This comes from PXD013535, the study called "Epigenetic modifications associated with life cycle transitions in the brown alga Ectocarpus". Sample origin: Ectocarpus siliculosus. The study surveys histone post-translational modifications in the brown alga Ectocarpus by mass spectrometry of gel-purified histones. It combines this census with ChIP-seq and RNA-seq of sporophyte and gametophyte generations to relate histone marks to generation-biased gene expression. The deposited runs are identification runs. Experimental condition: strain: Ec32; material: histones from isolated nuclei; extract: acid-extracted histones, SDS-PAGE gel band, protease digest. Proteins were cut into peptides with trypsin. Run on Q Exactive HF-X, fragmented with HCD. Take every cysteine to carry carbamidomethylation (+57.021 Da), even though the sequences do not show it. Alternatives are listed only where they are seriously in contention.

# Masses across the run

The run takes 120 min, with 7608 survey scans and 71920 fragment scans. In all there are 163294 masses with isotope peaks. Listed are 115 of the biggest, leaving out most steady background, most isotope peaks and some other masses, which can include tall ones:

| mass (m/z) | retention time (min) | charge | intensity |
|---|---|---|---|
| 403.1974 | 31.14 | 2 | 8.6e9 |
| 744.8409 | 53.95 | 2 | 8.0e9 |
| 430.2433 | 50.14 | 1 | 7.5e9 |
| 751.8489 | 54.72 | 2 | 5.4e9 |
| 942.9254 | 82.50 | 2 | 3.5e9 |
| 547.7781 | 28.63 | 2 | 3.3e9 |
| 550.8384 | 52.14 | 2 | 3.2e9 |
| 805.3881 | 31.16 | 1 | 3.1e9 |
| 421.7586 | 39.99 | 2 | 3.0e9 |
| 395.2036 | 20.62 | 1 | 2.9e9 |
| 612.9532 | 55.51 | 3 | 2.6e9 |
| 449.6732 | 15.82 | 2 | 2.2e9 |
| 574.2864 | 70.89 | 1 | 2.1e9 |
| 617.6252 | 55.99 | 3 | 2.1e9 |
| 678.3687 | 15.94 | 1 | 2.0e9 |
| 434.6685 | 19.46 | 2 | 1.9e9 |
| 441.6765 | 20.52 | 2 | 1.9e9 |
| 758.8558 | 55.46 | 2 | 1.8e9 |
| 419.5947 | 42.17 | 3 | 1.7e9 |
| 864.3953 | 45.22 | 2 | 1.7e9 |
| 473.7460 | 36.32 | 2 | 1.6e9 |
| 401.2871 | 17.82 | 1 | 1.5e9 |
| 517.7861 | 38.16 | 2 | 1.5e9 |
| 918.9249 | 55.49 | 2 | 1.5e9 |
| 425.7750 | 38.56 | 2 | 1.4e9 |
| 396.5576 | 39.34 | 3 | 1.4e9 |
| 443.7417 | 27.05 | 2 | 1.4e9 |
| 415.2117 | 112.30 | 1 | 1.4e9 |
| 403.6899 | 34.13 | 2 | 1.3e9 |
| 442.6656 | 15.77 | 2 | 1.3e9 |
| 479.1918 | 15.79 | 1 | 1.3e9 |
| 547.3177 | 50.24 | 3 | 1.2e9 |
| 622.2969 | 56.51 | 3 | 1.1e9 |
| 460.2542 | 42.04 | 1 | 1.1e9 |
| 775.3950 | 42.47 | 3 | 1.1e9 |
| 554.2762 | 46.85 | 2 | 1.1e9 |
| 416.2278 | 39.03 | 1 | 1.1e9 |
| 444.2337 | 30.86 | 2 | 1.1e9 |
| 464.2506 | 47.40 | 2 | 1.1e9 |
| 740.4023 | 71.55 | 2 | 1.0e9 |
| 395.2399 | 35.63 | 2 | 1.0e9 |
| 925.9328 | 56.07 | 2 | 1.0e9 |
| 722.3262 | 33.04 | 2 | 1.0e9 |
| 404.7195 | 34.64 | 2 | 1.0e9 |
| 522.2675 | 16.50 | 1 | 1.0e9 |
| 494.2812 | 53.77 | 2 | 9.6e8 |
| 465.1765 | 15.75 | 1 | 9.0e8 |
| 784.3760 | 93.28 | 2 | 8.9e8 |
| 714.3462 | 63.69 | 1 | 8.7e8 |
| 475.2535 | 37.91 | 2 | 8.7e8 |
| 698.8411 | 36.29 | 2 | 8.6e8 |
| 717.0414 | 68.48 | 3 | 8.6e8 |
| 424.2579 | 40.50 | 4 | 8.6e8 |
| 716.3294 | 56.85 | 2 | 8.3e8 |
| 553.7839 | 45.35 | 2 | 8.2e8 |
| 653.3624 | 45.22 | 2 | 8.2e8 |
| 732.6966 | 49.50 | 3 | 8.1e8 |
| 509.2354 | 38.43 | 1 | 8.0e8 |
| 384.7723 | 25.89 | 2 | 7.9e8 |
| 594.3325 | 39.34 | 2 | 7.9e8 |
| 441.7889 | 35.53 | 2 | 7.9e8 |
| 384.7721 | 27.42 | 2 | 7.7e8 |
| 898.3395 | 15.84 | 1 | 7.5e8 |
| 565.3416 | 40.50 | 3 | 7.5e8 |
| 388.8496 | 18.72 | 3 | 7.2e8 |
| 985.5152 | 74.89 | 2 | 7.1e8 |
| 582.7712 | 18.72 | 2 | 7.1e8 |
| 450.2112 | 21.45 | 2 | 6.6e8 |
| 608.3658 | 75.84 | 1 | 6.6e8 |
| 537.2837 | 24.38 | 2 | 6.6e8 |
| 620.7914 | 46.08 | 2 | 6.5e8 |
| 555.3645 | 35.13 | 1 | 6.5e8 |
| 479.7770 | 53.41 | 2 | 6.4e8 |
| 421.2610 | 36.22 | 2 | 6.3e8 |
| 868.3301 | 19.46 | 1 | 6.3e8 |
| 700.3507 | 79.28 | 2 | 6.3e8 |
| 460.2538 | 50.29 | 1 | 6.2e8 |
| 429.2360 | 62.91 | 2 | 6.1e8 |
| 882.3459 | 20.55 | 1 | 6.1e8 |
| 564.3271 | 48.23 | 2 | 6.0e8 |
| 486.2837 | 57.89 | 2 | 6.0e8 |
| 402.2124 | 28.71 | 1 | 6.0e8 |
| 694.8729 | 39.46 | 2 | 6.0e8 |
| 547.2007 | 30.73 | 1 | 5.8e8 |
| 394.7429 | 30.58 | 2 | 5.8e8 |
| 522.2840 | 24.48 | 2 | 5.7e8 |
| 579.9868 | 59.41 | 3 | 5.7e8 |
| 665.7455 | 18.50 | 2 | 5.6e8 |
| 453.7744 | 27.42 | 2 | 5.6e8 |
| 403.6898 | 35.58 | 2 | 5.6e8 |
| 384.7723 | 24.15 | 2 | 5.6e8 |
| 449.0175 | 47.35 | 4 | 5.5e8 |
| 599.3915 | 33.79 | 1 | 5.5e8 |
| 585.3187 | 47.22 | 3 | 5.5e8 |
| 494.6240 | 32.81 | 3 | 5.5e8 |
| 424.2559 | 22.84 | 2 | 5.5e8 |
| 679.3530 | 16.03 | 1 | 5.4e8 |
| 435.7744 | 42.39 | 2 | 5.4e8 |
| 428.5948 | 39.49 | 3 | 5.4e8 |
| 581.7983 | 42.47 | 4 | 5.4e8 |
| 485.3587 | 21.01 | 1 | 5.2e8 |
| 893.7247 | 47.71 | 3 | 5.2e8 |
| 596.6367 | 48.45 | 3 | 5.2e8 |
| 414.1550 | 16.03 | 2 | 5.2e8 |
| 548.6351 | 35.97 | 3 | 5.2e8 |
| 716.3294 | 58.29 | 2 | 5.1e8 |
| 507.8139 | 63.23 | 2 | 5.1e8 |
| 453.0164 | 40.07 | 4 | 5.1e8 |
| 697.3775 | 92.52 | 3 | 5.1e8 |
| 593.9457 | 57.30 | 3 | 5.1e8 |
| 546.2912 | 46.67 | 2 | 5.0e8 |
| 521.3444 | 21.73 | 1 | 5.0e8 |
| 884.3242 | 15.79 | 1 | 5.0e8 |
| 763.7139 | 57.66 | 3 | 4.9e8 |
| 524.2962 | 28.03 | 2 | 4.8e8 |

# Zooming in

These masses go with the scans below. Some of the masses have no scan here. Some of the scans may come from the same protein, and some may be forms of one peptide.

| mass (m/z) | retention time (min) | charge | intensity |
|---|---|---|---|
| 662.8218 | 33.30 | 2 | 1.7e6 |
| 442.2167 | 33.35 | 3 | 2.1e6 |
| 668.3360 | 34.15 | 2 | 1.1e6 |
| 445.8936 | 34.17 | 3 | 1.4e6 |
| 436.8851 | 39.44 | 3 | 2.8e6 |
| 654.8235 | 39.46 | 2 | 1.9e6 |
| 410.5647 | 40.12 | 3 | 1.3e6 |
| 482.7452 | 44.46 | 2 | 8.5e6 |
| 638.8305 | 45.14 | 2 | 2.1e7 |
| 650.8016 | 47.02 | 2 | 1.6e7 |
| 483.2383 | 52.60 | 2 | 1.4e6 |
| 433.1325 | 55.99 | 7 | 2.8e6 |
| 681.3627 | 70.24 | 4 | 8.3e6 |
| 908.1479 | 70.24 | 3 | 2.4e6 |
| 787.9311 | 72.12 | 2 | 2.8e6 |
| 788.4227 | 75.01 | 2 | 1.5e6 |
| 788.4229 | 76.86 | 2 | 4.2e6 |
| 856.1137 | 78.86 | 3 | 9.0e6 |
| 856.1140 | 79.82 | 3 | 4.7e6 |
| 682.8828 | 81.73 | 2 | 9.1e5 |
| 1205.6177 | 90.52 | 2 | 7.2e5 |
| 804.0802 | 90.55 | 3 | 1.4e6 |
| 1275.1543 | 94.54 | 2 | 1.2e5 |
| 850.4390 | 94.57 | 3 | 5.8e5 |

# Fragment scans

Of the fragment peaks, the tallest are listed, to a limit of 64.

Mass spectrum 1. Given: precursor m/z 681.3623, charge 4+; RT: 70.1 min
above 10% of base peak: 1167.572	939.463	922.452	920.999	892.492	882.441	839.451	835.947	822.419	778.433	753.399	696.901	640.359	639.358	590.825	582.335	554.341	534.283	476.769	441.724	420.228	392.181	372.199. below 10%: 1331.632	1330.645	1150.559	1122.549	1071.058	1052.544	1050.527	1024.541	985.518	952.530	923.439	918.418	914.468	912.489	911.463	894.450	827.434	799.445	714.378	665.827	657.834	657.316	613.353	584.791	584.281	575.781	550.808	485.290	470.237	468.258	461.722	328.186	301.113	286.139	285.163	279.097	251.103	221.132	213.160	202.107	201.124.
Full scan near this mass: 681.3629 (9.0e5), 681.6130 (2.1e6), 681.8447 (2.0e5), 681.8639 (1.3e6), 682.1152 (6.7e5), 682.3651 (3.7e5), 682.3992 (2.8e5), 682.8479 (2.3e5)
Peak assignments:
| m/z | ion |
|---|---|
| 213.160 | LV internal |
| 251.103 | DY-CO internal |
| 279.097 | DY internal |
| 285.163 | b2 |
| 286.139 | GID internal |
| 301.113 | GNE internal |
| 328.186 | VLD internal |
| 372.199 | b3 |
| 392.181 | IDY internal |
| 420.228 | y7++ |
| 441.724 | b8++ |
| 461.722 | b9-NH3++ |
| 468.258 | y8-NH3++ |
| 470.237 | b9++ |
| 476.769 | y8++ |
| 485.290 | y4 |
| 534.283 | y9++ |
| 554.341 | a5 |
| 575.781 | b11-NH3++ |
| 582.335 | b5 |
| 590.825 | y10++ |
| 613.353 | y5 |
| 639.358 | b6 |
| 640.359 | y11++ |
| 657.316 | b12-NH3++ |
| 665.827 | b12++ |
| 696.901 | y12++ |
| 714.378 | y19+++ |
| 753.399 | b7 |
| 778.433 | y13++ |
| 822.419 | y7-NH3 |
| 827.434 | y14-NH3++ |
| 835.947 | y14++ |
| 839.451 | y7 |
| 882.441 | b8 |
| 892.492 | y15++ |
| 911.463 | a9 |
| 912.489 | y16-NH3++ |
| 920.999 | y16++ |
| 939.463 | b9 |
| 952.530 | y8 |
| 985.518 | y17++ |
| 1050.527 | y9-NH3 |
| 1052.544 | b10 |
| 1071.058 | y19++ |
| 1150.559 | b11-NH3 |
| 1167.572 | b11 |
| 1330.645 | b12 |
Top hit: RQSPLGNEGIDYLVLDIPEQGPRR [99%]
From: Uncharacterized protein (Esi_0099_0098, D8LUC9)

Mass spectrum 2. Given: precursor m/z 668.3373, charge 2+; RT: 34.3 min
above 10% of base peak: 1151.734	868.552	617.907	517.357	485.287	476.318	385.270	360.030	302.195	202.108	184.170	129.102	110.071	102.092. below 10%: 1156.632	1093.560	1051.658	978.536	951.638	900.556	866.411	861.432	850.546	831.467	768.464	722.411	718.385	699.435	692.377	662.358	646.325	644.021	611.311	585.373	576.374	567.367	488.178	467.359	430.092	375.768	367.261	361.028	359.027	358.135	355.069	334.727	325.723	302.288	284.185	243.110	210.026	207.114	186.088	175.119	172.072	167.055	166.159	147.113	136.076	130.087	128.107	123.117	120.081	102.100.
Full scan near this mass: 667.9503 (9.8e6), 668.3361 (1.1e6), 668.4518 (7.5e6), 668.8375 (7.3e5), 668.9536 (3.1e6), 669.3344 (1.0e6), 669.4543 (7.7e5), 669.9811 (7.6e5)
Peak assignments:
| m/z | ion |
|---|---|
| 120.081 | imm F |
| 129.102 | y1-H2O |
| 130.087 | y1-NH3 |
| 147.113 | y1 |
| 172.072 | b2 |
| 243.110 | b3 |
| 358.135 | b4 |
| 488.178 | b5-NH3 |
| 611.311 | y11++ |
| 718.385 | y6 |
| 831.467 | y7 |
| 978.536 | y8 |
| 1093.560 | y9 |
Top hit: NGADFLTARENK [90%]
From: Uncharacterized protein (Esi_0099_0098, D8LUC9)

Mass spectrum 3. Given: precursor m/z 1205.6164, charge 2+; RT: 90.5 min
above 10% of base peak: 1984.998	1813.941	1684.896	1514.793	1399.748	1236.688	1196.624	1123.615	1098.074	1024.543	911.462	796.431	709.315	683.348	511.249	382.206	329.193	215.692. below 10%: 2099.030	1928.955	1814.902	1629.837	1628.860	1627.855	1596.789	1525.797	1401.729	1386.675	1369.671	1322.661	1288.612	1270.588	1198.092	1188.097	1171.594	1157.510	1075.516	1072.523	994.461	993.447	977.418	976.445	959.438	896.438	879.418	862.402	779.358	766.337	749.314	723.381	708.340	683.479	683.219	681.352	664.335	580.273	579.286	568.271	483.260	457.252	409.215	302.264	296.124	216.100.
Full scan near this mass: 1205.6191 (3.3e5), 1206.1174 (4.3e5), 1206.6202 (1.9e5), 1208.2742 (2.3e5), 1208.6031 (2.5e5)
Peak assignments:
| m/z | ion |
|---|---|
| 216.100 | b2 |
| 296.124 | b3-NH3 |
| 329.193 | y3 |
| 382.206 | PLGN internal |
| 409.215 | b4-NH3 |
| 457.252 | y4 |
| 483.260 | b5 |
| 511.249 | PLGNE internal |
| 568.271 | PLGNEG internal |
| 579.286 | b6-H2O |
| 580.273 | b6-NH3 |
| 683.348 | y6 |
| 708.340 | b7-H2O |
| 709.315 | b7-NH3 |
| 766.337 | b8-NH3 |
| 796.431 | y7 |
| 879.418 | b9-NH3 |
| 896.438 | b9 |
| 911.462 | y8 |
| 993.447 | b10-H2O |
| 994.461 | b10-NH3 |
| 1024.543 | y9 |
| 1098.074 | y20++ |
| 1123.615 | y10 |
| 1157.510 | b11-NH3 |
| 1196.624 | precursor-H2O++ |
| 1236.688 | y11 |
| 1270.588 | b12-NH3 |
| 1369.671 | b13-NH3 |
| 1386.675 | b13 |
| 1399.748 | y12 |
| 1514.793 | y13 |
| 1596.789 | b15-H2O |
| 1627.855 | y14 |
| 1628.860 | y14 iso1 |
| 1684.896 | y15 |
| 1813.941 | y16 |
| 1984.998 | y18 |
Top hit: QSPLGNEGIDYLVLDIPEQGPR [99%]
From: Uncharacterized protein (Esi_0099_0098, D8LUC9)

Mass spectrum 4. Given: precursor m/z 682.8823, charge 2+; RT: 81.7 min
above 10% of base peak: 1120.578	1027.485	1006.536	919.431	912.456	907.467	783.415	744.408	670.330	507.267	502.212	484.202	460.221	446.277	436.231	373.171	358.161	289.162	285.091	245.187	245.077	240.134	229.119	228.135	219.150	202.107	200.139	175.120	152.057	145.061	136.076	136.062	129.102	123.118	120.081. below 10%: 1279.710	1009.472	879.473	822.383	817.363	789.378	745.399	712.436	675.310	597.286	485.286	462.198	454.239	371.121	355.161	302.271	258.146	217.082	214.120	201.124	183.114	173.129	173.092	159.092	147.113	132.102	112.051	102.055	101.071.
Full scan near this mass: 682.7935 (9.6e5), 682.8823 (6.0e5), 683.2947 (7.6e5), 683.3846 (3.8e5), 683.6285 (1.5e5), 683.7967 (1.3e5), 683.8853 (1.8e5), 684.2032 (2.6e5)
Peak assignments:
| m/z | ion |
|---|---|
| 120.081 | imm F |
| 132.102 | y1 |
| 136.076 | imm Y |
| 245.187 | y2 |
| 446.277 | b4 |
| 454.239 | b8++ |
| 462.198 | PSNY internal |
| 675.310 | PSNYVN internal |
| 744.408 | b7 |
| 879.473 | a8 |
| 907.467 | b8 |
| 1006.536 | b9 |
| 1120.578 | b10 |
Top hit: KGLFPSNYVNLI [99%]
From: SH3 domain-containing protein (Esi_0145_0034, D8LF98)

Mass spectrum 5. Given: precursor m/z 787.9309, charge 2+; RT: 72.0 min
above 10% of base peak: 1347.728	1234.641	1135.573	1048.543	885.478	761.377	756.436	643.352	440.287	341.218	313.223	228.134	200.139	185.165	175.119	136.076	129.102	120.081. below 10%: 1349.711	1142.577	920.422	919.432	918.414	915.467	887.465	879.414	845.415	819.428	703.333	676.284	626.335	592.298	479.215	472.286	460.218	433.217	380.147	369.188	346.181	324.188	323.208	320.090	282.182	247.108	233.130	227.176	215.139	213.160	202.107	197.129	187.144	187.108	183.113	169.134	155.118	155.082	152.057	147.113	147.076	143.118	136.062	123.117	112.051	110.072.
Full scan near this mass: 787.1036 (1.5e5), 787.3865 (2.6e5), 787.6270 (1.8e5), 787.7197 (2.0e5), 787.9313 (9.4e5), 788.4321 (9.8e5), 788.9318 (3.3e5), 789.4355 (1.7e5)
Peak assignments:
| m/z | ion |
|---|---|
| 136.076 | imm Y |
| 175.119 | y1 |
| 185.165 | IV-CO internal |
| 187.108 | VS internal |
| 200.139 | a2 |
| 213.160 | IV internal |
| 227.176 | LI internal |
| 228.134 | b2 |
| 313.223 | a3 |
| 323.208 | b3-H2O |
| 324.188 | b3-NH3 |
| 341.218 | b3 |
| 346.181 | y3 |
| 380.147 | SYE internal |
| 433.217 | y4 |
| 440.287 | b4 |
| 479.215 | VSYE internal |
| 643.352 | y6 |
| 756.436 | y7 |
| 819.428 | b7 |
| 885.478 | y8 |
| 1048.543 | y9 |
| 1135.573 | y10 |
| 1234.641 | y11 |
| 1347.728 | y12 |
Top hit: NLIVSYEIPISNGR [99%]
From: Uncharacterized protein (Esi_0099_0098, D8LUC9)

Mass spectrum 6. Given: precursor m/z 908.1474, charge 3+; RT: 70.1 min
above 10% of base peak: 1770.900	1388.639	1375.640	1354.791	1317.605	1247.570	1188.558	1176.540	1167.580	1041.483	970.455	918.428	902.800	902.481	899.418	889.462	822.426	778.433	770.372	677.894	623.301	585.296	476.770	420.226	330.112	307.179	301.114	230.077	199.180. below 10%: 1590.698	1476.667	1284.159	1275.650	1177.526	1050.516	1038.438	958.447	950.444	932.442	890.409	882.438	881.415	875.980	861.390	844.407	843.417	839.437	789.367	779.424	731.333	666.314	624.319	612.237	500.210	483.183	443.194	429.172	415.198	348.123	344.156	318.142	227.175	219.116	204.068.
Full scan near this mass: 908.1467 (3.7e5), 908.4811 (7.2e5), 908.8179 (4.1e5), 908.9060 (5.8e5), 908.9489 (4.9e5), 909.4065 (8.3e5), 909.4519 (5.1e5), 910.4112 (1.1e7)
Same neutral mass as scan 1, at another charge and at about the same time. The peaks in common include scan 1's b8, b11, y7++, y8++ and y13++.
Peak assignments:
| m/z | ion |
|---|---|
| 301.114 | GNE internal |
| 307.179 | y5++ |
| 420.226 | y7++ |
| 476.770 | y8++ |
| 778.433 | y13++ |
| 822.426 | y7-NH3 |
| 882.438 | b8 |
| 1167.580 | b11 |
| 1770.900 | b16 |
Top hit: RQSPLGNEGIDYLVLDIPEQGPRR [60%]
From: Uncharacterized protein (Esi_0099_0098, D8LUC9), if the peptide is right
Probable second peptide in the scan: LINTGAAPEYMAYQFK (2+, m/z 908.95): b2 227.175, y7 950.444, y9 1176.540, y10 1247.570, y12 1375.640

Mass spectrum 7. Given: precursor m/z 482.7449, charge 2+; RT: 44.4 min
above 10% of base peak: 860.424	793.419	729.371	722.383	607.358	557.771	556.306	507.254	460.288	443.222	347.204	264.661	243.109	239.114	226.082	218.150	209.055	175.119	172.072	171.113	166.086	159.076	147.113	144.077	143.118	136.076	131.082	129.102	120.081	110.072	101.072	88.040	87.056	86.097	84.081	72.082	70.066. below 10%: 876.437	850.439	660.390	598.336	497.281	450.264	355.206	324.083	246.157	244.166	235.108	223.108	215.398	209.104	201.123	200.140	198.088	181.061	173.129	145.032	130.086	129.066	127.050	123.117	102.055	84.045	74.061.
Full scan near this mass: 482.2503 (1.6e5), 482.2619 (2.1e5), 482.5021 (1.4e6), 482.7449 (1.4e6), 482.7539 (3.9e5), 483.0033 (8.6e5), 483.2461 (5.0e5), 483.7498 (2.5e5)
Against scan 2, the neutral mass is about 371.18 Da lighter. Shared peaks include scan 2's b2 and b3. Moved by the same mass: scan 2's y6 to 347.204 (y3 here), y7 to 460.288 (y4 here), y8 to 607.358 (y5 here), y9 to 722.383 (y6 here).
Peak assignments:
| m/z | ion |
|---|---|
| 74.061 | imm T |
| 86.097 | imm L/I |
| 87.056 | a1 |
| 88.040 | imm D |
| 101.072 | GA-CO internal |
| 120.081 | imm F |
| 129.066 | GA internal |
| 144.077 | a2 |
| 172.072 | b2 |
| 175.119 | y1 |
| 226.082 | b3-NH3 |
| 243.109 | b3 |
| 246.157 | y2 |
| 347.204 | y3 |
| 460.288 | y4 |
| 607.358 | y5 |
| 722.383 | y6 |
| 793.419 | y7 |
| 850.439 | y8 |
Top hit: NGADFLTAR [99%]
From: Uncharacterized protein (Esi_0099_0098, D8LUC9)

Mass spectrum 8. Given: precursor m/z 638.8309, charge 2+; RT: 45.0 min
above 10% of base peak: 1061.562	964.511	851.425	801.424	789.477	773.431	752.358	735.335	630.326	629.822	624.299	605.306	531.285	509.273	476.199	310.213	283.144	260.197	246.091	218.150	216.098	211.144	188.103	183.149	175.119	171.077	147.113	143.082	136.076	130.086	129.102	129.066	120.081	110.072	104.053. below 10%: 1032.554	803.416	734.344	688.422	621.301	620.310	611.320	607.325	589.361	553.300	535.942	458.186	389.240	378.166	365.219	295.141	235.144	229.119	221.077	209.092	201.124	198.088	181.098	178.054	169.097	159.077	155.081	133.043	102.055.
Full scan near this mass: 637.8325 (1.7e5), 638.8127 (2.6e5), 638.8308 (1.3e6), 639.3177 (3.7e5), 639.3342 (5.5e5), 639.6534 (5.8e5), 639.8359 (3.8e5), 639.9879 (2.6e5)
Peak assignments:
| m/z | ion |
|---|---|
| 120.081 | imm F |
| 129.102 | y1-H2O |
| 130.086 | y1-NH3 |
| 147.113 | y1 |
| 183.149 | PL-CO internal |
| 188.103 | a2 |
| 198.088 | b2-H2O |
| 201.124 | y2-NH3 |
| 211.144 | PL internal |
| 216.098 | b2 |
| 218.150 | y2 |
| 295.141 | b3-H2O |
| 310.213 | PLV internal |
| 365.219 | y3 |
| 509.273 | y5 |
| 531.285 | y10++ |
| 553.300 | PLVQD internal |
| 624.299 | y6 |
| 629.822 | precursor-H2O++ |
| 630.326 | precursor-H2O++ iso1 |
| 734.344 | y7-H2O |
| 735.335 | y7-NH3 |
| 752.358 | y7 |
| 851.425 | y8 |
| 964.511 | y9 |
| 1061.562 | y10 |
Top hit: NTPLVQDGSFAK [99%]
From: Uncharacterized protein (Esi_0099_0098, D8LUC9)

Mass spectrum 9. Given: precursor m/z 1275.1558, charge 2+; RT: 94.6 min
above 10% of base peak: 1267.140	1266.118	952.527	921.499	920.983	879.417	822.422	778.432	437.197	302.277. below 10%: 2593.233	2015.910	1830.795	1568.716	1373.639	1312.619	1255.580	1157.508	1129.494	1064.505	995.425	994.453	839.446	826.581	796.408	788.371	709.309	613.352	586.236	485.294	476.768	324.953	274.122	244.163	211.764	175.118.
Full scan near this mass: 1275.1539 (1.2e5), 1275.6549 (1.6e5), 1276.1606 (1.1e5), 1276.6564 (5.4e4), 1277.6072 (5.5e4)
Compared with scan 1, the neutral mass is about 173.12 Da lighter. The peaks in common include scan 1's y4, y5, y7, y8 and y13++. Moved by the same mass: that scan's b8 to 709.309 (b7 here), b10 to 879.417 (b9 here), b11 to 994.453 (b10 here), b12 to 1157.508 (b11 here).
Peak assignments:
| m/z | ion |
|---|---|
| 175.118 | y1 |
| 485.294 | y4 |
| 613.352 | y5 |
| 709.309 | b7 |
| 778.432 | y13++ |
| 822.422 | y7-NH3 |
| 839.446 | y7 |
| 879.417 | b9 |
| 952.527 | y8 |
| 994.453 | b10 |
| 1157.508 | b11 |
Top hit: [Gln->pyro-Glu]-QSPLGNEGIDYLVLDIPEQGPRR [90%]
From: Uncharacterized protein (Esi_0099_0098, D8LUC9)

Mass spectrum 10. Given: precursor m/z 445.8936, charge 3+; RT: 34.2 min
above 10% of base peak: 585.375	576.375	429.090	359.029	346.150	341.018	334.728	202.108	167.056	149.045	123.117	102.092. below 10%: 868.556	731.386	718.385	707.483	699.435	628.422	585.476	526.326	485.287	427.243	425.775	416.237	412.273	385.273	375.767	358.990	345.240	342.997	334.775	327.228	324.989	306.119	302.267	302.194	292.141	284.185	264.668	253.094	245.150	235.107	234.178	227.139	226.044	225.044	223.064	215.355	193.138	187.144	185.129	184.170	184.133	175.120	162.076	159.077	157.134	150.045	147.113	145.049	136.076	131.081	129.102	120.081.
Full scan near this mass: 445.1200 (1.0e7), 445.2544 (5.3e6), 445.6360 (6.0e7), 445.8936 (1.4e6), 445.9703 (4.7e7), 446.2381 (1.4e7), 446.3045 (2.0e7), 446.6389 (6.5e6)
Peak assignments:
| m/z | ion |
|---|---|
| 120.081 | imm F |
| 129.102 | y1-H2O |
| 131.081 | y2++ |
| 147.113 | y1 |
| 416.237 | y7++ |
| 718.385 | y6 |
Top hit: NGADFLTARENK [90%]
From: Uncharacterized protein (Esi_0099_0098, D8LUC9)

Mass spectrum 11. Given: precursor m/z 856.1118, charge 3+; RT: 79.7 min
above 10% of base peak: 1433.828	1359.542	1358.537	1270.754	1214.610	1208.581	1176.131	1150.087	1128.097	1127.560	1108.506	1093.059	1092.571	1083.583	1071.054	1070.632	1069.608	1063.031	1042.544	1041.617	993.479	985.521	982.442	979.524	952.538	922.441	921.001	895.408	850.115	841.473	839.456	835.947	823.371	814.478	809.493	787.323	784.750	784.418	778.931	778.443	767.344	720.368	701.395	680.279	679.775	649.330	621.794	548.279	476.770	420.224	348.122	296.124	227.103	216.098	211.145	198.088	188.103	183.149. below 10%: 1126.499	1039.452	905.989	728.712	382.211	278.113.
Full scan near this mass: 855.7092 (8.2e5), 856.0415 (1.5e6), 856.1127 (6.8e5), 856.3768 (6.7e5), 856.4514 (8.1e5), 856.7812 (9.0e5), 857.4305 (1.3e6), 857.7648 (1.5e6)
Against scan 3, the neutral mass is about 156.10 Da heavier. Recurring here: scan 3's b2. Shifted by that mass, divided by the ion's charge: scan 3's y6 to 839.456 (y7 here), y7 to 952.538 (y8 here), y20++ to 1176.131 (y21++ here).
Peak assignments:
| m/z | ion |
|---|---|
| 188.103 | a2 |
| 198.088 | b2-H2O |
| 216.098 | b2 |
| 296.124 | b3-NH3 |
| 382.211 | PLGN internal |
| 420.224 | y7++ |
| 476.770 | y8++ |
| 784.418 | y21+++ |
| 784.750 | y21+++ iso1 |
| 835.947 | y14++ |
| 839.456 | y7 |
| 850.115 | precursor-H2O+++ |
| 921.001 | y16++ |
| 952.538 | y8 |
| 985.521 | y17++ |
| 1042.544 | y18++ |
| 1071.054 | y19++ |
| 1176.131 | y21++ |
Top hit: QSPLGNEGIDYLVLDIPEQGPRR [90%]
From: Uncharacterized protein (Esi_0099_0098, D8LUC9)

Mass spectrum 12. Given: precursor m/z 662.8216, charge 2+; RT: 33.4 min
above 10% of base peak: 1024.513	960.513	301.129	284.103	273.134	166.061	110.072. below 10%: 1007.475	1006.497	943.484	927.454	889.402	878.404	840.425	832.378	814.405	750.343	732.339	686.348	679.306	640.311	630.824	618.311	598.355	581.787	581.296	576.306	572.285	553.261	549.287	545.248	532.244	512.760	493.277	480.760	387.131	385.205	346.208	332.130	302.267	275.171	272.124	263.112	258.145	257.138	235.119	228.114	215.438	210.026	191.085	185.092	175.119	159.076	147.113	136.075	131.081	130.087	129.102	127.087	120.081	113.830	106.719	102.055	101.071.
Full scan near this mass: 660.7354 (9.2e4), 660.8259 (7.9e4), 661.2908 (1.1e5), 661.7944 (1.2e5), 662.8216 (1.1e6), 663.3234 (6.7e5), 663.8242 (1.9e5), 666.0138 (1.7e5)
Peak assignments:
| m/z | ion |
|---|---|
| 101.071 | imm Q |
| 110.072 | imm H |
| 120.081 | imm F |
| 129.102 | y1-H2O |
| 130.087 | y1-NH3 |
| 136.075 | imm Y |
| 147.113 | y1 |
| 185.092 | PS internal |
| 235.119 | HP internal |
| 258.145 | y2-NH3 |
| 272.124 | PSS internal |
| 273.134 | a2 |
| 275.171 | y2 |
| 301.129 | b2 |
| 346.208 | y3 |
| 385.205 | PSSI internal |
| 480.760 | y9-CH4SO++ |
| 493.277 | y4 |
| 512.760 | y9++ |
| 532.244 | PSSIM[Oxidation] internal |
| 572.285 | y10-H2O++ |
| 630.824 | precursor-CH4SO++ |
| 640.311 | y5 |
| 840.425 | y7 |
| 927.454 | y8 |
| 960.513 | y9-CH4SO |
| 1006.497 | y9-H2O |
| 1024.513 | y9 |
Top hit: YHPSSIM[Oxidation]FAQK [99%]
From: Uncharacterized protein (Esi_0099_0098, D8LUC9)

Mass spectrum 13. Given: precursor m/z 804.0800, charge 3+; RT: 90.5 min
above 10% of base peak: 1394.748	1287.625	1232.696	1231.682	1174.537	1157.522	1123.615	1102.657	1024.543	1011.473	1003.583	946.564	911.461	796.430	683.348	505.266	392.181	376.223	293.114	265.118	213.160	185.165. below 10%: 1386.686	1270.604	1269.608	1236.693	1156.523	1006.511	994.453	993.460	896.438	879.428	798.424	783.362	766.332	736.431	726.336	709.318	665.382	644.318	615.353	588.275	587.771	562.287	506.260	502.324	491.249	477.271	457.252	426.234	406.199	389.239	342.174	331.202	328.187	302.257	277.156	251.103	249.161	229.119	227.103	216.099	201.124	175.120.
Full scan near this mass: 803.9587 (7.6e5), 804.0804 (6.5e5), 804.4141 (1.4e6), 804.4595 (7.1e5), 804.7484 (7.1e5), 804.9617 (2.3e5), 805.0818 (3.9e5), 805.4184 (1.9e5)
The same neutral mass as scan 3, at another charge and at about the same time. Recurring here: that scan's b13, y4, y6, y7, y8, y9, y10 and y11.
Peak assignments:
| m/z | ion |
|---|---|
| 175.120 | y1 |
| 201.124 | ID-CO internal |
| 216.099 | b2 |
| 227.103 | PE internal |
| 229.119 | ID internal |
| 249.161 | YL-CO internal |
| 277.156 | YL internal |
| 328.187 | VLD internal |
| 342.174 | y6++ |
| 392.181 | IDY internal |
| 426.234 | b4 |
| 457.252 | y4 |
| 491.249 | DYLV internal |
| 683.348 | y6 |
| 709.318 | b7-NH3 |
| 726.336 | b7 |
| 766.332 | b8-NH3 |
| 783.362 | b8 |
| 796.430 | y7 |
| 879.428 | b9-NH3 |
| 896.438 | b9 |
| 911.461 | y8 |
| 993.460 | b10-H2O |
| 994.453 | b10-NH3 |
| 1011.473 | b10 |
| 1024.543 | y9 |
| 1123.615 | y10 |
| 1156.523 | b11-H2O |
| 1157.522 | b11-NH3 |
| 1174.537 | b11 |
| 1236.693 | y11 |
| 1269.608 | b12-H2O |
| 1270.604 | b12-NH3 |
| 1287.625 | b12 |
| 1386.686 | b13 |
Top hit: QSPLGNEGIDYLVLDIPEQGPR [99%]
From: Uncharacterized protein (Esi_0099_0098, D8LUC9)
Probable second peptide in the scan: VLYEVGPIAYLIEK (2+, m/z 803.96): b2 213.160, b3 376.223, y3 389.239, y4 502.324, b4 505.266, y5 665.382, y8 946.564, y9 1003.583, y10 1102.657, y12 1394.748

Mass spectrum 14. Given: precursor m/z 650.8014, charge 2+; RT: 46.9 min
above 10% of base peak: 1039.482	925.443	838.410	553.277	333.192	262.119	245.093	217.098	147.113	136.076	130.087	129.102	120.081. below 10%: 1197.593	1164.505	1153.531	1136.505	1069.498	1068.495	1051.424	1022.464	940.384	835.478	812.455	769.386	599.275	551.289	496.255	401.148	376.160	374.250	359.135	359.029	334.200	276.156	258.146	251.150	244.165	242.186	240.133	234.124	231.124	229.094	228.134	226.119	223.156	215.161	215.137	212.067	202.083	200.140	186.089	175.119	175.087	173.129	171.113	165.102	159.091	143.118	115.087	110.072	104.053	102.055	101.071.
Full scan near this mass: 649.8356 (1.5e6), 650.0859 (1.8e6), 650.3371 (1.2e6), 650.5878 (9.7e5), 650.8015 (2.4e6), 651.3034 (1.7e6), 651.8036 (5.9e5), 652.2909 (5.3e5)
Peak assignments:
| m/z | ion |
|---|---|
| 102.055 | imm E |
| 120.081 | imm F |
| 129.102 | y1-H2O |
| 130.087 | y1-NH3 |
| 136.076 | imm Y |
| 147.113 | y1 |
| 159.091 | imm W |
| 202.083 | NS internal |
| 229.094 | NN internal |
| 234.124 | a2 |
| 245.093 | b2-NH3 |
| 262.119 | b2 |
| 333.192 | y2 |
| 359.135 | b3-NH3 |
| 376.160 | b3 |
| 496.255 | y3 |
| 553.277 | y4 |
| 838.410 | y7 |
| 925.443 | y8 |
| 1022.464 | y9-NH3 |
| 1039.482 | y9 |
| 1136.505 | y10-NH3 |
| 1153.531 | y10 |
Top hit: FNNSGEVGYWK [99%]
From: Uncharacterized protein (Esi_0099_0098, D8LUC9)

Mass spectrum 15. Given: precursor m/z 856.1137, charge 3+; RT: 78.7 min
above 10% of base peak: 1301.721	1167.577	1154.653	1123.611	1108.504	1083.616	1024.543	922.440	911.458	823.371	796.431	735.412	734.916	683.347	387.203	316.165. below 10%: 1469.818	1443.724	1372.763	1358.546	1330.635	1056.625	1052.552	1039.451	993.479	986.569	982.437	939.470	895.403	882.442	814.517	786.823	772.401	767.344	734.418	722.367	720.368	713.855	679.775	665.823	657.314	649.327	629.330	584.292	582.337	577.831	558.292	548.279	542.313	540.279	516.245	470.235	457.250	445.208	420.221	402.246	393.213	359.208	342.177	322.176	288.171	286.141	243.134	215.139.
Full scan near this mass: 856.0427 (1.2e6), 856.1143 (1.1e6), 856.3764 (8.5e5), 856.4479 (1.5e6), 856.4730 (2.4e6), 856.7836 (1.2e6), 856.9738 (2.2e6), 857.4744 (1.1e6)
Against scan 1, this peptide measures about 156.10 Da lighter. The peaks in common include that scan's b5, b8, b9, b9++, b10, b11, b12 and b12++. Shifted by that mass, divided by the ion's charge: scan 1's y5 to 457.250 (y4 here), y7 to 683.347 (y6 here), y7++ to 342.177 (y6++ here), y8 to 796.431 (y7 here).
Peak assignments:
| m/z | ion |
|---|---|
| 286.141 | GID internal |
| 342.177 | y6++ |
| 457.250 | y4 |
| 470.235 | b9++ |
| 582.337 | b5 |
| 584.292 | b11++ |
| 657.314 | b12-NH3++ |
| 665.823 | b12++ |
| 683.347 | y6 |
| 713.855 | b13-NH3++ |
| 722.367 | b13++ |
| 796.431 | y7 |
| 882.442 | b8 |
| 911.458 | y8 |
| 922.440 | b9-NH3 |
| 939.470 | b9 |
| 1024.543 | y9 |
| 1052.552 | b10 |
| 1123.611 | y10 |
| 1167.577 | b11 |
| 1330.635 | b12 |
| 1443.724 | b13 |
Top hit: RQSPLGNEGIDYLVLDIPEQGPR [99%]
From: Uncharacterized protein (Esi_0099_0098, D8LUC9)

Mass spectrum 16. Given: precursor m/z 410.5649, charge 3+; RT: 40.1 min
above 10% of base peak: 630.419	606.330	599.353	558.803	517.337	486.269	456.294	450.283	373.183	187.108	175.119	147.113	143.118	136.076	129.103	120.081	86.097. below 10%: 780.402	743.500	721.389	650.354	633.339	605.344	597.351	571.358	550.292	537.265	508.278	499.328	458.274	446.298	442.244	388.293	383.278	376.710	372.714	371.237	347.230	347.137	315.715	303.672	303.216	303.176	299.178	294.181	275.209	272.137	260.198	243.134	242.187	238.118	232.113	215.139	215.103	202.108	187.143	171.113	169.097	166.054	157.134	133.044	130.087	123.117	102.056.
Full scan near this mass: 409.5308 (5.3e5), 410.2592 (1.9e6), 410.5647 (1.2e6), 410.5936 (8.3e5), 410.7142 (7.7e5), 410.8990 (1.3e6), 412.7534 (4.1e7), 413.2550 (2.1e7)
Peak assignments:
| m/z | ion |
|---|---|
| 86.097 | imm L/I |
| 120.081 | imm F |
| 175.119 | y1 |
| 187.143 | a2 |
| 215.139 | b2 |
| 272.137 | RD internal |
| 299.178 | y4++ |
| 303.216 | y2 |
| 371.237 | b3 |
| 372.714 | y5++ |
| 373.183 | TRD internal |
| 450.283 | y3 |
| 458.274 | a4 |
| 486.269 | b4 |
| 508.278 | y7++ |
| 550.292 | y8-NH3++ |
| 558.803 | y8++ |
| 597.351 | y4 |
| 605.344 | a5 |
| 633.339 | b5 |
| 780.402 | b6 |
Top hit: ITRDFFFKR [99%]
From: Uncharacterized protein (Esi_0099_0098, D8LUC9)

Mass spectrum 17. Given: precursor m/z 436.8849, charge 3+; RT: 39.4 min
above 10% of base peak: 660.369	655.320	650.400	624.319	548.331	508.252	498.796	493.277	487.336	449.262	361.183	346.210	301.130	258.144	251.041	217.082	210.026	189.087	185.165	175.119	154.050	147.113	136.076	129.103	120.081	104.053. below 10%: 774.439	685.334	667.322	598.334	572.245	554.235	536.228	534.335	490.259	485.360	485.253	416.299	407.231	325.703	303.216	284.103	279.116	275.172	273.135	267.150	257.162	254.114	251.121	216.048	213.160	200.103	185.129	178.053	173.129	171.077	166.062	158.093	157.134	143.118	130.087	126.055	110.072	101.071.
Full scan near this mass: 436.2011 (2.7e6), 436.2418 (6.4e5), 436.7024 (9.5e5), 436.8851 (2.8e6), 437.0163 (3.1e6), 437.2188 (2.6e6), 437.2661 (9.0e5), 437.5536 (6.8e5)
Compared with scan 12, this peptide measures about 16.00 Da lighter. The peaks in common include scan 12's b2, y1, y2, y3 and y4. Moved by the same mass: scan 12's y5 to 624.319.
Peak assignments:
| m/z | ion |
|---|---|
| 101.071 | imm Q |
| 104.053 | imm M |
| 110.072 | imm H |
| 120.081 | imm F |
| 129.103 | y1-H2O |
| 130.087 | y1-NH3 |
| 136.076 | imm Y |
| 147.113 | y1 |
| 257.162 | y2-H2O |
| 258.144 | y2-NH3 |
| 273.135 | a2 |
| 275.172 | y2 |
| 301.130 | b2 |
| 346.210 | y3 |
| 493.277 | y4 |
| 554.235 | b5-H2O |
| 572.245 | b5 |
| 624.319 | y5 |
| 667.322 | b6-H2O |
| 685.334 | b6 |
Top hit: YHPSSIMFAQK [99%]
From: Uncharacterized protein (Esi_0099_0098, D8LUC9)

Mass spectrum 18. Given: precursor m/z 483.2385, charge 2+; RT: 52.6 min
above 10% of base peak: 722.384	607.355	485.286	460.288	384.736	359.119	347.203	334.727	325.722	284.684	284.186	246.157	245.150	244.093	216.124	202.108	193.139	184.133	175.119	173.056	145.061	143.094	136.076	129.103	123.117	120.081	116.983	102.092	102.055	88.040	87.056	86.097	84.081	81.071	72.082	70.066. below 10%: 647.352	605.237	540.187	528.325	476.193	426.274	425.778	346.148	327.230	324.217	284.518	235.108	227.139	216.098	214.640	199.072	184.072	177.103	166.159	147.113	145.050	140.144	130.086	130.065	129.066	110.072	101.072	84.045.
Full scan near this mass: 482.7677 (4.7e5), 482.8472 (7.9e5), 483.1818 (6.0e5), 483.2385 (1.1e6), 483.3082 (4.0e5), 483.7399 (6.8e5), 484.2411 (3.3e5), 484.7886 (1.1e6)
Compared with scan 7, this peptide measures about 0.99 Da heavier. The peaks in common include scan 7's y1, y2, y3, y4, y5 and y6. Shifted by that mass: scan 7's b2 to 173.056, b3 to 244.093.
Peak assignments:
| m/z | ion |
|---|---|
| 86.097 | imm L/I |
| 88.040 | a1 |
| 120.081 | imm F |
| 145.061 | a2 |
| 173.056 | b2 |
| 175.119 | y1 |
| 216.098 | a3 |
| 244.093 | b3 |
| 246.157 | y2 |
| 347.203 | y3 |
| 359.119 | b4 |
| 460.288 | y4 |
| 607.355 | y5 |
| 722.384 | y6 |
Top hit: N[Deamidated]GADFLTAR [98%]
From: Uncharacterized protein (Esi_0099_0098, D8LUC9)

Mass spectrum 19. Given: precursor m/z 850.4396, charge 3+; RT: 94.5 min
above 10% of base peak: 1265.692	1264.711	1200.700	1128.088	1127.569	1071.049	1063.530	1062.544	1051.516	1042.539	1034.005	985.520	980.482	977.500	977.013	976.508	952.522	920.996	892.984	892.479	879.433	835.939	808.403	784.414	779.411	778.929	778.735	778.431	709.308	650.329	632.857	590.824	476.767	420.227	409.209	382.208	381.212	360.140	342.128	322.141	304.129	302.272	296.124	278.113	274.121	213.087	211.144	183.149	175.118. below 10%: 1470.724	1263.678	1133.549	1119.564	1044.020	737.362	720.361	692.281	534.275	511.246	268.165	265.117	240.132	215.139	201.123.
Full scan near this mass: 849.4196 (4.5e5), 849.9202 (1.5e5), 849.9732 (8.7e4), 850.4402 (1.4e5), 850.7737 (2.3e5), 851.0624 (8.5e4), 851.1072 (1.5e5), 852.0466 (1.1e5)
Same neutral mass as scan 9, at another charge and at about the same time. The peaks in common include scan 9's b7, y1, y8 and y13++.
Peak assignments:
| m/z | ion |
|---|---|
| 175.118 | y1 |
| 183.149 | PL-CO internal |
| 211.144 | PL internal |
| 268.165 | PLG internal |
| 278.113 | b3-H2O |
| 296.124 | b3 |
| 381.212 | a4 |
| 382.208 | PLGN internal |
| 409.209 | b4 |
| 420.227 | y7++ |
| 476.767 | y8++ |
| 511.246 | PLGNE internal |
| 534.275 | y9++ |
| 590.824 | y10++ |
| 692.281 | b7-NH3 |
| 709.308 | b7 |
| 778.431 | y13++ |
| 778.929 | y13++ iso1 |
| 784.414 | y21+++ |
| 835.939 | y14++ |
| 892.479 | y15++ |
| 892.984 | y15++ iso1 |
| 920.996 | y16++ |
| 952.522 | y8 |
| 976.508 | y17-H2O++ |
| 977.013 | y17-NH3++ |
| 985.520 | y17++ |
| 1042.539 | y18++ |
| 1062.544 | y19-NH3++ |
| 1071.049 | y19++ |
Top hit: [Gln->pyro-Glu]-QSPLGNEGIDYLVLDIPEQGPRR [99%]
From: Uncharacterized protein (Esi_0099_0098, D8LUC9)

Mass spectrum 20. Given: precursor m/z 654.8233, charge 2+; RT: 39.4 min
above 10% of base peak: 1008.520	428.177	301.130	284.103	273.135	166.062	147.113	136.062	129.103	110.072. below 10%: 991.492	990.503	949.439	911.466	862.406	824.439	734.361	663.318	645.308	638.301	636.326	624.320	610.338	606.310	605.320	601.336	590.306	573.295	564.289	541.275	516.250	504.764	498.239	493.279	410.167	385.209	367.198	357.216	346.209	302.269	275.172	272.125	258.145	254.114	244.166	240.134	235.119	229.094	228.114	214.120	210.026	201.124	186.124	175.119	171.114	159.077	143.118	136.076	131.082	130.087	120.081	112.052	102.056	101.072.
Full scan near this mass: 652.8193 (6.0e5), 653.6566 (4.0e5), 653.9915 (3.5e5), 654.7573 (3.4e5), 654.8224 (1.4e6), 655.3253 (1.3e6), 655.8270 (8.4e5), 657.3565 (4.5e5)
The same neutral mass as scan 17, in a different charge state and at about the same time. The peaks in common include that scan's b2, y1, y2, y3, y4 and y5.
Peak assignments:
| m/z | ion |
|---|---|
| 101.072 | imm Q |
| 110.072 | imm H |
| 120.081 | imm F |
| 129.103 | y1-H2O |
| 130.087 | y1-NH3 |
| 136.076 | imm Y |
| 147.113 | y1 |
| 201.124 | SI internal |
| 235.119 | HP internal |
| 254.114 | PSS-H2O internal |
| 258.145 | y2-NH3 |
| 272.125 | PSS internal |
| 273.135 | a2 |
| 275.172 | y2 |
| 301.130 | b2 |
| 346.209 | y3 |
| 385.209 | PSSI internal |
| 493.279 | y4 |
| 504.764 | y9++ |
| 516.250 | PSSIM internal |
| 564.289 | y10-H2O++ |
| 573.295 | y10++ |
| 624.320 | y5 |
| 663.318 | PSSIMF internal |
| 824.439 | y7 |
| 911.466 | y8 |
| 990.503 | y9-H2O |
| 991.492 | y9-NH3 |
| 1008.520 | y9 |
Top hit: YHPSSIMFAQK [99%]
From: Uncharacterized protein (Esi_0099_0098, D8LUC9)

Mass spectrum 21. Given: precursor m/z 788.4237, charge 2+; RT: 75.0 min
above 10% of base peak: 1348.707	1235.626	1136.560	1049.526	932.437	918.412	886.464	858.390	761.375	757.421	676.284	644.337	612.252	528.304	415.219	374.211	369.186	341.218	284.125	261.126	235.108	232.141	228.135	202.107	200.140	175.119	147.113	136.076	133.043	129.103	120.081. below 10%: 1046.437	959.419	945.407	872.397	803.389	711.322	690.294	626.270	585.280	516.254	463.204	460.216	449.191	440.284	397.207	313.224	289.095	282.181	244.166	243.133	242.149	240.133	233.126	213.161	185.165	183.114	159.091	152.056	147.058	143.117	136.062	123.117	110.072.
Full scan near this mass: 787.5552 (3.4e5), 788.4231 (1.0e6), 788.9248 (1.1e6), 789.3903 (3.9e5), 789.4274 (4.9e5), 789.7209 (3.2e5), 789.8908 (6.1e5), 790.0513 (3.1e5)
Compared with scan 5, the neutral mass is about 0.99 Da heavier. Shared peaks include that scan's b2, b3, b4 and y1. Moved by the same mass: that scan's y6 to 644.337, y7 to 757.421, y8 to 886.464, y9 to 1049.526, y10 to 1136.560.
Peak assignments:
| m/z | ion |
|---|---|
| 136.076 | imm Y |
| 175.119 | y1 |
| 185.165 | IV-CO internal |
| 200.140 | a2 |
| 213.161 | IV internal |
| 228.135 | b2 |
| 232.141 | y2 |
| 243.133 | EI internal |
| 313.224 | a3 |
| 341.218 | b3 |
| 440.284 | b4 |
| 644.337 | y6 |
| 757.421 | y7 |
| 886.464 | y8 |
| 1049.526 | y9 |
| 1136.560 | y10 |
| 1235.626 | y11 |
| 1348.707 | y12 |
Top hit: NLIVSYEIPISN[Deamidated]GR [90%]
From: Uncharacterized protein (Esi_0099_0098, D8LUC9)

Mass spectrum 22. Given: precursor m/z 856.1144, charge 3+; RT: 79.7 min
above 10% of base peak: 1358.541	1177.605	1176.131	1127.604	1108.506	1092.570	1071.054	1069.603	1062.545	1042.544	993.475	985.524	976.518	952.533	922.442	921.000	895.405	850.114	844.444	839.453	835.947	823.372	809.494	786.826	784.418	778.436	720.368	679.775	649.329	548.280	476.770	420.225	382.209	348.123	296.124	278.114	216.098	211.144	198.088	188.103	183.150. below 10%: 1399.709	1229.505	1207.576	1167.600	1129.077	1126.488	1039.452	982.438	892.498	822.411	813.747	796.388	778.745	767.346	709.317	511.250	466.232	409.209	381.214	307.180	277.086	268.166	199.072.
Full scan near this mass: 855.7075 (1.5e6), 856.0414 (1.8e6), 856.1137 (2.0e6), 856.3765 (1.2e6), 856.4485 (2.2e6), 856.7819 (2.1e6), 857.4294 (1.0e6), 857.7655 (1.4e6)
Same precursor as scan 11 and at about the same time. The peaks in common include that scan's y8++, y14++, y16++, y17++, y18++, y19++, y21++ and y21+++.
Peak assignments:
| m/z | ion |
|---|---|
| 183.150 | PL-CO internal |
| 188.103 | a2 |
| 198.088 | b2-H2O |
| 199.072 | b2-NH3 |
| 211.144 | PL internal |
| 216.098 | b2 |
| 268.166 | PLG internal |
| 296.124 | b3-NH3 |
| 307.180 | y5++ |
| 382.209 | PLGN internal |
| 409.209 | b4-NH3 |
| 420.225 | y7++ |
| 466.232 | b5-NH3 |
| 476.770 | y8++ |
| 511.250 | PLGNE internal |
| 709.317 | b7-NH3 |
| 778.436 | y13++ |
| 784.418 | y21+++ |
| 835.947 | y14++ |
| 839.453 | y7 |
| 850.114 | precursor-H2O+++ |
| 892.498 | y15++ |
| 921.000 | y16++ |
| 952.533 | y8 |
| 976.518 | y17-H2O++ |
| 985.524 | y17++ |
| 1042.544 | y18++ |
| 1062.545 | y19-NH3++ |
| 1071.054 | y19++ |
| 1127.604 | y20++ |
| 1167.600 | y21-NH3++ |
| 1176.131 | y21++ |
Top hit: QSPLGNEGIDYLVLDIPEQGPRR [99%]
From: Uncharacterized protein (Esi_0099_0098, D8LUC9)

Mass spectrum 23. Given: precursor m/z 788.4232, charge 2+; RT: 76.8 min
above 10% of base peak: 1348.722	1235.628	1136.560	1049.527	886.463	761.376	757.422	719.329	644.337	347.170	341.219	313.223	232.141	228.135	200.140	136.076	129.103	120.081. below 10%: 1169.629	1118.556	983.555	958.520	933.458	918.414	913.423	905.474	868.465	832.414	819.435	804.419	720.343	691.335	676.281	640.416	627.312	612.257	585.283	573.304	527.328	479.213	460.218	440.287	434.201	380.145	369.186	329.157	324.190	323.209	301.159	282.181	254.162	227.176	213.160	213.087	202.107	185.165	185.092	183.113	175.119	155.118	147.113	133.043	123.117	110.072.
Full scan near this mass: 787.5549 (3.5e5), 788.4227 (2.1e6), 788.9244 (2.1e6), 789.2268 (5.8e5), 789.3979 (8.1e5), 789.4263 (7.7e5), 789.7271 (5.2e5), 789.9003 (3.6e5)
Same precursor as scan 21, but 2 min later. Shared peaks include scan 21's y2, y6, y7, y8, y9, y10, y11 and y12.
Peak assignments:
| m/z | ion |
|---|---|
| 136.076 | imm Y |
| 175.119 | y1 |
| 185.165 | IV-CO internal |
| 200.140 | a2 |
| 213.160 | IV internal |
| 227.176 | LI internal |
| 228.135 | b2 |
| 232.141 | y2 |
| 313.223 | a3 |
| 323.209 | b3-H2O |
| 324.190 | b3-NH3 |
| 329.157 | y3-H2O |
| 341.219 | b3 |
| 347.170 | y3 |
| 380.145 | SYE internal |
| 434.201 | y4 |
| 440.287 | b4 |
| 479.213 | VSYE internal |
| 627.312 | y6-NH3 |
| 644.337 | y6 |
| 757.422 | y7 |
| 886.463 | y8 |
| 1049.527 | y9 |
| 1118.556 | y10-H2O |
| 1136.560 | y10 |
| 1235.628 | y11 |
| 1348.722 | y12 |
Top hit: NLIVSYEIPISN[Deamidated]GR [99%]
From: Uncharacterized protein (Esi_0099_0098, D8LUC9)

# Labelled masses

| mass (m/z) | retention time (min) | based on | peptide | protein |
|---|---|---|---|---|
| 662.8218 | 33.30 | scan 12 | YHPSSIM[Oxidation]FAQK | Uncharacterized protein (D8LUC9) |
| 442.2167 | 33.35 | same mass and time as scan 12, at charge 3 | YHPSSIM[Oxidation]FAQK | Uncharacterized protein (D8LUC9) |
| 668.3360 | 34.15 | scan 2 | NGADFLTARENK | Uncharacterized protein (D8LUC9) |
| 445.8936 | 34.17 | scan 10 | NGADFLTARENK | Uncharacterized protein (D8LUC9) |
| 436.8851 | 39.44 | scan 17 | YHPSSIMFAQK | Uncharacterized protein (D8LUC9) |
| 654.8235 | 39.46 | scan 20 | YHPSSIMFAQK | Uncharacterized protein (D8LUC9) |
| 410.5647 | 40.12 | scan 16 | ITRDFFFKR | Uncharacterized protein (D8LUC9) |
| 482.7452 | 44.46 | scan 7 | NGADFLTAR | Uncharacterized protein (D8LUC9) |
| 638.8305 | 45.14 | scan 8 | NTPLVQDGSFAK | Uncharacterized protein (D8LUC9) |
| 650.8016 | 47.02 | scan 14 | FNNSGEVGYWK | Uncharacterized protein (D8LUC9) |
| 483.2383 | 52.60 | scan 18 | N[Deamidated]GADFLTAR | Uncharacterized protein (D8LUC9) |
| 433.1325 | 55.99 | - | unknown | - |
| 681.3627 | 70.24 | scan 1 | RQSPLGNEGIDYLVLDIPEQGPRR | Uncharacterized protein (D8LUC9) |
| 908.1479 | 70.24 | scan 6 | RQSPLGNEGIDYLVLDIPEQGPRR (uncertain) | Uncharacterized protein (D8LUC9), if the peptide is right |
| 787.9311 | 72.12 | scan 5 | NLIVSYEIPISNGR | Uncharacterized protein (D8LUC9) |
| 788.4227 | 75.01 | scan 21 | NLIVSYEIPISN[Deamidated]GR | Uncharacterized protein (D8LUC9) |
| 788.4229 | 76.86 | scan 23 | NLIVSYEIPISN[Deamidated]GR | Uncharacterized protein (D8LUC9) |
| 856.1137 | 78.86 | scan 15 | RQSPLGNEGIDYLVLDIPEQGPR | Uncharacterized protein (D8LUC9) |
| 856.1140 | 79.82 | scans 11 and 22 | QSPLGNEGIDYLVLDIPEQGPRR | Uncharacterized protein (D8LUC9) |
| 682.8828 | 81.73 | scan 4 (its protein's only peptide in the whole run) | KGLFPSNYVNLI | SH3 domain-containing protein (D8LF98) (rests on one peptide) |
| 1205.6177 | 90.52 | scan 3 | QSPLGNEGIDYLVLDIPEQGPR | Uncharacterized protein (D8LUC9) |
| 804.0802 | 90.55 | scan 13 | QSPLGNEGIDYLVLDIPEQGPR | Uncharacterized protein (D8LUC9) |
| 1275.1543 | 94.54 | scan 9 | [Gln->pyro-Glu]-QSPLGNEGIDYLVLDIPEQGPRR | Uncharacterized protein (D8LUC9) |
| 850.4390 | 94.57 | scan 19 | [Gln->pyro-Glu]-QSPLGNEGIDYLVLDIPEQGPRR | Uncharacterized protein (D8LUC9) |

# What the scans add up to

- Scans 1, 2, 3, 5, 7, 8, 9, 10, 11, 12, 13, 14, 15, 16, 17, 18, 19, 20, 21, 22 and 23: 11 peptides of Uncharacterized protein (Esi_0099_0098, D8LUC9). These scans cover residues 13-24, 29-37, 42-53, 57-67 and 79-127 of its 170 residues. Scan 6 may belong here too.